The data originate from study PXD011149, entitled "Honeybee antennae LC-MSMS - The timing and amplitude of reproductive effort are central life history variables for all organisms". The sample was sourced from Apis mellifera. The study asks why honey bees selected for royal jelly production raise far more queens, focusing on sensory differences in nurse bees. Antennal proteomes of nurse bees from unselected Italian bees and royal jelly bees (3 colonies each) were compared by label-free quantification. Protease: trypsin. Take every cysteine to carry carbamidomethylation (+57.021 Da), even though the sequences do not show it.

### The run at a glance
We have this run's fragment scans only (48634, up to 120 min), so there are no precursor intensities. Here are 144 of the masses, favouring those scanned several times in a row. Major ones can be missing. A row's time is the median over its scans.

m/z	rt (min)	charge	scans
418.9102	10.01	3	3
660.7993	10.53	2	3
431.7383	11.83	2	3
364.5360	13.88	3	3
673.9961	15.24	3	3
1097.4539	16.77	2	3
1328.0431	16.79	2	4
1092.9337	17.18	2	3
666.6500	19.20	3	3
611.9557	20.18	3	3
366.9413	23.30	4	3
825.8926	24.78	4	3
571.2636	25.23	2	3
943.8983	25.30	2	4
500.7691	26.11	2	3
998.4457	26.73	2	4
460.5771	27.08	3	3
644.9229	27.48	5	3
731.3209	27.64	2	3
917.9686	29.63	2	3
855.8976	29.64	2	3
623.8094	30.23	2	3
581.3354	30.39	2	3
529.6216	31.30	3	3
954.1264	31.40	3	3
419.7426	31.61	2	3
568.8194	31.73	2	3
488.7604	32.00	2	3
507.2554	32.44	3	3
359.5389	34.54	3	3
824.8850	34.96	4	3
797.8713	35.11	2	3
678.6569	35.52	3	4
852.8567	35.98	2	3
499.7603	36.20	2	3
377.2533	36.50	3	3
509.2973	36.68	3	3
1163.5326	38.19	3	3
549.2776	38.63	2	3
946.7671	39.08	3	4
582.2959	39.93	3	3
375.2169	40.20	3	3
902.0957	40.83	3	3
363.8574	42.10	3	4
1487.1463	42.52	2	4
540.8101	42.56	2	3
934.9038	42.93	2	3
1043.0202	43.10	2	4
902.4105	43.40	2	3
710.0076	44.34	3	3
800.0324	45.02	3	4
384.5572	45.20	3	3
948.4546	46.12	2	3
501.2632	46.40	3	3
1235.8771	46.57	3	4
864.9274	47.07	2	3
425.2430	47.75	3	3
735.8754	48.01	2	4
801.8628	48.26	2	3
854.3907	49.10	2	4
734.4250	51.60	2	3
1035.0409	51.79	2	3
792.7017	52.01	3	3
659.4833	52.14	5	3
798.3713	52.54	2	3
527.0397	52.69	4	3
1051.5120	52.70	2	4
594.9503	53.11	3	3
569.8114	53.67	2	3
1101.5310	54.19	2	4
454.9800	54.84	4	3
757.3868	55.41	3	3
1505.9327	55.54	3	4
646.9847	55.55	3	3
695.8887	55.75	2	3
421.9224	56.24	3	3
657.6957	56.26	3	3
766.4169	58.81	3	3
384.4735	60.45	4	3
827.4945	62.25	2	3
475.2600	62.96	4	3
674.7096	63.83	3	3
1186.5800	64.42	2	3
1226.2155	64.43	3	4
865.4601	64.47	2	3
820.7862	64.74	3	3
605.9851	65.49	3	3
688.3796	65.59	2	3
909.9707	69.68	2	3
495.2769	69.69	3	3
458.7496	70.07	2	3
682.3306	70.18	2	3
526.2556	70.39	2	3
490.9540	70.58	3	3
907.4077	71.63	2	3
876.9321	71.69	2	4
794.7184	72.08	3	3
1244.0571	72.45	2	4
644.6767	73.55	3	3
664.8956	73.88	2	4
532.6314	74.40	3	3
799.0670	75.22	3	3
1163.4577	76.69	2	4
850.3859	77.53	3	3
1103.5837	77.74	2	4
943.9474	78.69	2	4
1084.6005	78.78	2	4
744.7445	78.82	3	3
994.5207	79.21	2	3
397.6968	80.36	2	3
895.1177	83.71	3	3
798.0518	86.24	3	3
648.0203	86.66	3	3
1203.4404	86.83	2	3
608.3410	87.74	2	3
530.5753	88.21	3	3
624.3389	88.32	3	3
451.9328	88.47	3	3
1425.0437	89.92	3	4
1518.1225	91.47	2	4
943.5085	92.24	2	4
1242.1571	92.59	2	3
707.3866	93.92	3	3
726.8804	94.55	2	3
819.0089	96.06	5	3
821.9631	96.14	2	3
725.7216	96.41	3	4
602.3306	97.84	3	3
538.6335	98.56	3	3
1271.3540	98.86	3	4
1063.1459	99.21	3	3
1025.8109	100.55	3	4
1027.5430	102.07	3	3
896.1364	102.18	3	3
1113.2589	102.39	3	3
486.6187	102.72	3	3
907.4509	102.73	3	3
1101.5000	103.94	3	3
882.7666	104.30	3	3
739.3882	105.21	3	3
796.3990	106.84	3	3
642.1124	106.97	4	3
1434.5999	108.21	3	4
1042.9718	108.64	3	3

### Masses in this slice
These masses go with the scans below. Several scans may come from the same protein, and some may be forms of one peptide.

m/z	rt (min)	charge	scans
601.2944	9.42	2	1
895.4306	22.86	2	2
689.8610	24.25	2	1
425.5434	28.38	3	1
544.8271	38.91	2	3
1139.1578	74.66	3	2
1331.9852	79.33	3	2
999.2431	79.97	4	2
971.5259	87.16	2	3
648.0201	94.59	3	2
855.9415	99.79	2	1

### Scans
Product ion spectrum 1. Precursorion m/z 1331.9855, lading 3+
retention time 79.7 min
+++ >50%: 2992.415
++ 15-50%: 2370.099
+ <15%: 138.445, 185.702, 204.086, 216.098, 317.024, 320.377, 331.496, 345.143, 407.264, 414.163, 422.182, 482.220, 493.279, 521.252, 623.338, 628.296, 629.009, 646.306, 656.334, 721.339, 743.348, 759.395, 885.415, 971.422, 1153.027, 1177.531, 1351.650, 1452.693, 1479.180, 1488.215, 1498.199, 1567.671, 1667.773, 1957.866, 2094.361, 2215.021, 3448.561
Fragment assignments: 2992.42 is y29 | 2370.10 is y23 | 623.34 is int. PPIVTD | 1351.65 is y12 | 1667.77 is y15 | 646.31 is b6 | 407.26 is int. VPPI | 422.18 is y3 | 1488.22 is y29-NH3++ | 1452.69 is y13 | 628.30 is b6-H2O | 759.40 is b7 | 721.34 is y6 | 885.42 is b9-H2O | 971.42 is y8 | 521.25 is y4 | 216.10 is int. SQ
Top hit: LTSESQISGVPPIVTDGPGAEGPHTNTPGLLSYAEVCSR, probability 90%

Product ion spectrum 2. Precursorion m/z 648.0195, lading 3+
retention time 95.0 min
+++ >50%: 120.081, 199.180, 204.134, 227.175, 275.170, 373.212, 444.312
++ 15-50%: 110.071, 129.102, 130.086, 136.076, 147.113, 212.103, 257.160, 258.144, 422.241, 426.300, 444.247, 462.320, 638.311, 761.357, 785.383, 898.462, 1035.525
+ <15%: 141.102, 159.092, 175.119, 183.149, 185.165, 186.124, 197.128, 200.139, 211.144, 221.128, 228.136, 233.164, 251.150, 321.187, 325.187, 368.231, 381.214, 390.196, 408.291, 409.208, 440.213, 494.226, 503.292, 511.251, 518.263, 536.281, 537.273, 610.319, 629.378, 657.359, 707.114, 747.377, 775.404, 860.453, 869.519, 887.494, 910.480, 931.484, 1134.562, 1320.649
Fragment assignments: 120.08 is immonium F | 275.17 is y2 | 199.18 is a2 | 227.18 is b2 | 129.10 is y1-H2O | 1035.53 is y8 | 212.10 is int. PN | 147.11 is y1 | 785.38 is y6 | 110.07 is immonium H | 258.14 is y2-NH3 | 898.46 is y7 | 257.16 is y2-H2O | 130.09 is y1-NH3 | 638.31 is y5 | 200.14 is int. NI-CO | 325.19 is int. PNI | 1320.65 is y11 | 440.21 is int. PNID | 537.27 is y4 | 251.15 is int. HL | 610.32 is y16+++ | 511.25 is int. PNIDA | 390.20 is y3 | 518.26 is y8++ | 228.14 is int. NI
Top hit: LLAPNIDAVHLFTFDQK, probability 99%

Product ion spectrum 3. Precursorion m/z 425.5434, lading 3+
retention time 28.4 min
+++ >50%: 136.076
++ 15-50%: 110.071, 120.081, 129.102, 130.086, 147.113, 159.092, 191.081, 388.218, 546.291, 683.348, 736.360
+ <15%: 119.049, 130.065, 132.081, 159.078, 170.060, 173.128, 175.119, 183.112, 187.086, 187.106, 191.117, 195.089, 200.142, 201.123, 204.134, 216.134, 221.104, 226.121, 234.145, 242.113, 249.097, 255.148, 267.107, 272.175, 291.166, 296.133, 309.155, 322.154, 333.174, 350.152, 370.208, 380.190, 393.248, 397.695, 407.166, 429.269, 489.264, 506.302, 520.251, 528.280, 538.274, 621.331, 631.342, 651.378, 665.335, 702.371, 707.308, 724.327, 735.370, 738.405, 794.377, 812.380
Fragment assignments: 136.08 is immonium Y | 388.22 is y4 | 683.35 is y7 | 129.10 is y1-H2O | 110.07 is immonium H | 159.09 is immonium W | 147.11 is y1 | 546.29 is y6 | 130.09 is y1-NH3 | 322.15 is a2 | 528.28 is y6-H2O | 234.15 is y2 | 812.38 is y8 | 249.10 is int. EH-H2O | 267.11 is int. EH | 665.34 is y7-H2O | 242.11 is int. PGS | 380.19 is int. LEH | 370.21 is y4-H2O | 291.17 is y3 | 216.13 is y2-H2O | 296.13 is int. HGT | 195.09 is int. HG | 350.15 is b2 | 794.38 is y8-H2O | 159.08 is int. GT | 397.70 is y8-H2O++ | 333.17 is y7-H2O++ | 489.26 is y5
Top hit: YWLEHGTPGSK, probability 99%

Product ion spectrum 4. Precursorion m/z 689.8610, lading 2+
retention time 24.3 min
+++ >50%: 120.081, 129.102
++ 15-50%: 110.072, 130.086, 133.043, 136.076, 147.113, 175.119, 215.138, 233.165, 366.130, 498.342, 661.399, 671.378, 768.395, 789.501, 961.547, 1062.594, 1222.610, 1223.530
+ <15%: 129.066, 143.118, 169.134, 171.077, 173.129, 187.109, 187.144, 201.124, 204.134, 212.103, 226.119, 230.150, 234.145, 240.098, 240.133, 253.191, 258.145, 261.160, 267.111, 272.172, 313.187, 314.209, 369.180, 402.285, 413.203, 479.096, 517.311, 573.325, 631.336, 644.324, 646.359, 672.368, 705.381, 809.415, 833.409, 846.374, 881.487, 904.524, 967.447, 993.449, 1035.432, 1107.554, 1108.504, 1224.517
Fragment assignments: 129.10 is a2 | 136.08 is immonium Y | 175.12 is y1 | 961.55 is y8 | 789.50 is y6 | 1062.59 is y9 | 498.34 is y4 | 133.04 is immonium C(cam) | 1222.61 is y10 | 661.40 is y5 | 904.52 is y7
Top hit: GVCTGDKYPIIR, probability 99%

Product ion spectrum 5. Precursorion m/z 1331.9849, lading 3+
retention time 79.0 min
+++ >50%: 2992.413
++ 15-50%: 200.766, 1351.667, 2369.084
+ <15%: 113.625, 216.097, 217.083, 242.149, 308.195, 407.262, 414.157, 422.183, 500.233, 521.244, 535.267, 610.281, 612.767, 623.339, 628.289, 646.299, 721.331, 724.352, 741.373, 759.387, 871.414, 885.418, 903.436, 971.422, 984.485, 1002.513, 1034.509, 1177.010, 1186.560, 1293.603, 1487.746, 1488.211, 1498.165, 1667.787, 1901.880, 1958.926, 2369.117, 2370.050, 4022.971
Same precursor as scan 1. Recurring here: scan 1's b7, y3, y4, y6, y8, y12, y15 and y29.
Fragment assignments: 2992.41 is y29 | 1351.67 is y12 | 623.34 is int. PPIVTD | 1488.21 is y29-NH3++ | 646.30 is b6 | 628.29 is b6-H2O | 407.26 is int. VPPI | 971.42 is y8 | 1002.51 is b10 | 1487.75 is y29-H2O++ | 216.10 is int. SQ | 1958.93 is y18 | 1293.60 is y25++ | 903.44 is b9 | 422.18 is y3 | 741.37 is b7-H2O | 1667.79 is y15 | 984.49 is b10-H2O | 1901.88 is y17 | 885.42 is b9-H2O | 759.39 is b7 | 521.24 is y4 | 721.33 is y6 | 242.15 is int. QI | 500.23 is b5-H2O | 308.20 is int. PPI | 217.08 is int. SE
Top hit: LTSESQISGVPPIVTDGPGAEGPHTNTPGLLSYAEVCSR, probability 90%

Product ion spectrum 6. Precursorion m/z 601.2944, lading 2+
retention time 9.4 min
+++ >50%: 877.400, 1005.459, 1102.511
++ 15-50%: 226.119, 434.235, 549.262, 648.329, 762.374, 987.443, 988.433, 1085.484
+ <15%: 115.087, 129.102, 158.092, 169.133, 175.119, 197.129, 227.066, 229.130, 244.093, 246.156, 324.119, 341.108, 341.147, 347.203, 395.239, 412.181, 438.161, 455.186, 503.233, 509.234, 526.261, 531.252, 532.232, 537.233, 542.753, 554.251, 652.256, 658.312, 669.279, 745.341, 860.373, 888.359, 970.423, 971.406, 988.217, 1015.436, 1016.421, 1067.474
Fragment assignments: 877.40 is y8 | 1102.51 is y10 | 1005.46 is y9 | 762.37 is y7 | 434.24 is y4 | 988.43 is y9-NH3 | 549.26 is y5 | 1085.48 is y10-NH3 | 987.44 is y9-H2O | 226.12 is int. PQ | 648.33 is y6 | 341.15 is int. PQD | 169.13 is a2 | 175.12 is y1 | 197.13 is b2 | 455.19 is int. PQDN | 860.37 is y8-NH3 | 669.28 is int. PQDNVD | 554.25 is b5 | 745.34 is y7-NH3 | 246.16 is y2 | 503.23 is y9++ | 531.25 is y5-H2O | 526.26 is a5 | 347.20 is y3 | 542.75 is y10-H2O++ | 229.13 is y2-NH3 | 537.23 is b5-NH3 | 244.09 is int. QD | 158.09 is y1-NH3 | 532.23 is y5-NH3
Top hit: VPQDNVDSTAR, probability 99%

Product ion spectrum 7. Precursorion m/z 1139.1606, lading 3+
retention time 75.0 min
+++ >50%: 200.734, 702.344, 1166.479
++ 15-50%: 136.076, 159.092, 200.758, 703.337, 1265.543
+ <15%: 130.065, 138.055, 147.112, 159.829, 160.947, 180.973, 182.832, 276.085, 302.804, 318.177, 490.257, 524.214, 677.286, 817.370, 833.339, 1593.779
Fragment assignments: 1166.48 is y11 | 702.34 is y7 | 136.08 is immonium Y | 159.09 is immonium W | 1265.54 is y12 | 490.26 is y5 | 833.34 is b7 | 817.37 is y8 | 318.18 is y3 | 524.21 is b5-H2O | 147.11 is y1
Top hit: YGSYAYQPYNENTGADGIWVGYEDPDTAGNK, probability 90%

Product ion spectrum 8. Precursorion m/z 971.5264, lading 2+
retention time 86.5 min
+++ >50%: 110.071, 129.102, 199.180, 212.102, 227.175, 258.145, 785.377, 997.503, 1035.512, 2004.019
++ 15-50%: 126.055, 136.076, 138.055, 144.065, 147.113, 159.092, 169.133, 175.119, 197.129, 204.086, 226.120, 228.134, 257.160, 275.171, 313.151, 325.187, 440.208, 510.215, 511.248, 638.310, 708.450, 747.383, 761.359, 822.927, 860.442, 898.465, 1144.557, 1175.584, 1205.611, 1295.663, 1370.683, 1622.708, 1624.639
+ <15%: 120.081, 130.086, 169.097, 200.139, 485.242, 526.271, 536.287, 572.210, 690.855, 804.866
The same neutral mass as scan 2, at another charge, but 8 min earlier. The peaks in common include that scan's b2, y1, y2, y5, y6, y7 and y8.
Fragment assignments: 1035.51 is y8 | 227.18 is b2 | 785.38 is y6 | 199.18 is a2 | 110.07 is immonium H | 258.15 is y2-NH3 | 129.10 is y1-H2O | 822.93 is y14++ | 275.17 is y2 | 147.11 is y1 | 638.31 is y5 | 257.16 is y2-H2O | 511.25 is int. PNIDA | 325.19 is int. PNI | 1205.61 is y10 | 898.47 is y7 | 130.09 is y1-NH3 | 120.08 is immonium F
Top hit: LLAPNIDAVHLFTFDQK, probability 99%

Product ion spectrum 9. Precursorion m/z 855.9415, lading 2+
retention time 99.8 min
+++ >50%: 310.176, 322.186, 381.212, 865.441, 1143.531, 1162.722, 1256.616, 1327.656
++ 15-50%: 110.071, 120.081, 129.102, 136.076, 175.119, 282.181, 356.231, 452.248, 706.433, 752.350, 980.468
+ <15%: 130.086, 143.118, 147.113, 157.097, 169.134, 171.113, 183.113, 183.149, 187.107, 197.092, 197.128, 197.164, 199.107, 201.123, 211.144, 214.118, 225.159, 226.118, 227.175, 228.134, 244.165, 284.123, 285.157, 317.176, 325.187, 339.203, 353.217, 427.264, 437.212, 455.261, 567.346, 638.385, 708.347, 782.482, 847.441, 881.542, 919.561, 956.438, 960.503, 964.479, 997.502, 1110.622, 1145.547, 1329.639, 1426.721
Fragment assignments: 1143.53 is y9 | 1327.66 is y11 | 865.44 is y7 | 322.19 is y2 | 1256.62 is y10 | 129.10 is int. GV-CO | 980.47 is y8 | 136.08 is immonium Y | 120.08 is immonium F | 175.12 is y1 | 752.35 is y6 | 285.16 is b4 | 437.21 is y3 | 143.12 is a2 | 427.26 is a6 | 171.11 is b2 | 228.13 is b3 | 183.11 is int. LS-H2O | 201.12 is int. LS | 157.10 is int. GV | 214.12 is int. GGV | 455.26 is b6 | 1426.72 is y12
Top hit: GLGGVAIYDLSLDDFR, probability 99%

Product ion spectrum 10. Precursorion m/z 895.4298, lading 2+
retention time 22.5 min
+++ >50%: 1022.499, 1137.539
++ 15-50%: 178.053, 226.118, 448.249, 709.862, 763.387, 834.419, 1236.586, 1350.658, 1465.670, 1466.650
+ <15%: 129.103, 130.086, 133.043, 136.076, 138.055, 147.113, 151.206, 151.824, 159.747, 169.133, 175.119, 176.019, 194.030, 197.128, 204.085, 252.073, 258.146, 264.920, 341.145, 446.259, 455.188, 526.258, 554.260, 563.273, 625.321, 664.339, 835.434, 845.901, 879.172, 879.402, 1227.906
Fragment assignments: 1137.54 is y11 | 1022.50 is y10 | 1465.67 is y14 | 1236.59 is y12 | 448.25 is y4 | 226.12 is int. PQ | 1350.66 is y13 | 834.42 is y8 | 763.39 is y7 | 554.26 is b5 | 175.12 is y1 | 563.27 is y5 | 845.90 is y16++ | 341.15 is int. PQD | 526.26 is a5 | 169.13 is a2 | 455.19 is int. PQDN | 197.13 is b2
Top hit: VPQDNVDSTASIDSVSR, probability 99%

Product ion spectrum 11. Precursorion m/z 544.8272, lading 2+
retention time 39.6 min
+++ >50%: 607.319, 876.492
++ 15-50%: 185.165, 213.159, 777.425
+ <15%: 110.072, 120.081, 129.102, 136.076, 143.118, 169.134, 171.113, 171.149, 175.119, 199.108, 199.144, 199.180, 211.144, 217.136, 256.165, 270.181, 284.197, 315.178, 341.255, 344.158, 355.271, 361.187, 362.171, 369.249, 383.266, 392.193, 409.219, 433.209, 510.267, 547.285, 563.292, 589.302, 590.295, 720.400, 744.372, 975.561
Fragment assignments: 876.49 is y8 | 607.32 is y5 | 777.43 is y7 | 185.17 is a2 | 213.16 is b2 | 590.30 is y5-NH3 | 175.12 is y1 | 975.56 is y9 | 369.25 is b4 | 270.18 is int. VGI | 720.40 is y6 | 256.17 is int. VVG | 341.26 is a4 | 510.27 is y4 | 392.19 is y3-NH3 | 433.21 is int. PTYA | 136.08 is immonium Y | 362.17 is int. PTY | 143.12 is int. GI-CO | 344.16 is int. PTY-H2O | 171.15 is int. VV-CO | 409.22 is y3 | 199.11 is int. PT | 199.14 is int. VV | 211.14 is int. IP | 171.11 is int. GI
Top hit: IVVGIPTYAR, probability 99%

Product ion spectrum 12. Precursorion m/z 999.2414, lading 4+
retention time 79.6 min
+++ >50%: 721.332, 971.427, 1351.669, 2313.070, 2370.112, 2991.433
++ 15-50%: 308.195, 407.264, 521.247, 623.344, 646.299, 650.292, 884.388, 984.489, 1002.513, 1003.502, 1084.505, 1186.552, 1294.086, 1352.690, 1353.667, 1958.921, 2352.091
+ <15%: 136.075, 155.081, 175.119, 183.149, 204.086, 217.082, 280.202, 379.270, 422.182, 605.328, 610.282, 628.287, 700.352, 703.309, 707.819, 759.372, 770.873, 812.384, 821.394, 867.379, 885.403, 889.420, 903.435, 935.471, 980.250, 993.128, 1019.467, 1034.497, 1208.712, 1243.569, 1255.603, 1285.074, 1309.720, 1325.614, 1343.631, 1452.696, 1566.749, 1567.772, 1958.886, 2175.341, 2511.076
Same neutral mass as scan 1, in a different charge state and at about the same time. Shared peaks include scan 1's b6, y3, y4, y6, y8, y12, y13 and y23.
Fragment assignments: 971.43 is y8 | 2370.11 is y23 | 1351.67 is y12 | 721.33 is y6 | 2313.07 is y22 | 1002.51 is b10 | 650.29 is y5 | 984.49 is b10-H2O | 407.26 is int. VPPI | 884.39 is y7 | 308.20 is int. PPI | 1084.51 is y9 | 521.25 is y4 | 1958.92 is y18 | 2352.09 is y23-H2O | 646.30 is b6 | 1452.70 is y13 | 136.08 is immonium Y | 903.44 is b9 | 422.18 is y3 | 1285.07 is y25-NH3++ | 1566.75 is y14 | 628.29 is b6-H2O | 175.12 is y1 | 155.08 is int. GP | 1309.72 is b13 | 703.31 is y6-H2O | 217.08 is int. SE | 867.38 is y7-NH3
Top hit: LTSESQISGVPPIVTDGPGAEGPHTNTPGLLSYAEVCSR, probability 90%

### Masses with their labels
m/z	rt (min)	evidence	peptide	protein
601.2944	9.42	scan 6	VPQDNVDSTAR	a variant or close relative of Chitinase-like protein EN03 isoform X1 (A0A7M7IRR6)
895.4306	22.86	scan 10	VPQDNVDSTASIDSVSR	Chitinase-like protein EN03 isoform X1 (A0A7M7IRR6)
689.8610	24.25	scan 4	GVCTGDKYPIIR	Chitinase-like protein EN03 isoform X1 (A0A7M7IRR6)
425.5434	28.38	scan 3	YWLEHGTPGSK	Chitinase-like protein EN03 isoform X1 (A0A7M7IRR6)
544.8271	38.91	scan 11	IVVGIPTYAR	Chitinase-like protein EN03 isoform X1 (A0A7M7IRR6)
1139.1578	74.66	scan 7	YGSYAYQPYNENTGADGIWVGYEDPDTAGNK	Chitinase-like protein EN03 isoform X1 (A0A7M7IRR6)
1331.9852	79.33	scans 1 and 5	LTSESQISGVPPIVTDGPGAEGPHTNTPGLLSYAEVCSR	Chitinase-like protein EN03 isoform X1 (A0A7M7IRR6)
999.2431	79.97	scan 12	LTSESQISGVPPIVTDGPGAEGPHTNTPGLLSYAEVCSR	Chitinase-like protein EN03 isoform X1 (A0A7M7IRR6)
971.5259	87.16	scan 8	LLAPNIDAVHLFTFDQK	Chitinase-like protein EN03 isoform X1 (A0A7M7IRR6)
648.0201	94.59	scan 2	LLAPNIDAVHLFTFDQK	Chitinase-like protein EN03 isoform X1 (A0A7M7IRR6)
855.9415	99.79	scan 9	GLGGVAIYDLSLDDFR	Chitinase-like protein EN03 isoform X1 (A0A7M7IRR6)

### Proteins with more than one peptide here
- Scans 1, 2, 3, 4, 5, 6, 7, 8, 9, 10, 11 and 12: 9 peptides of Chitinase-like protein EN03 isoform X1 (LOC413324, A0A7M7IRR6) or of its close relatives.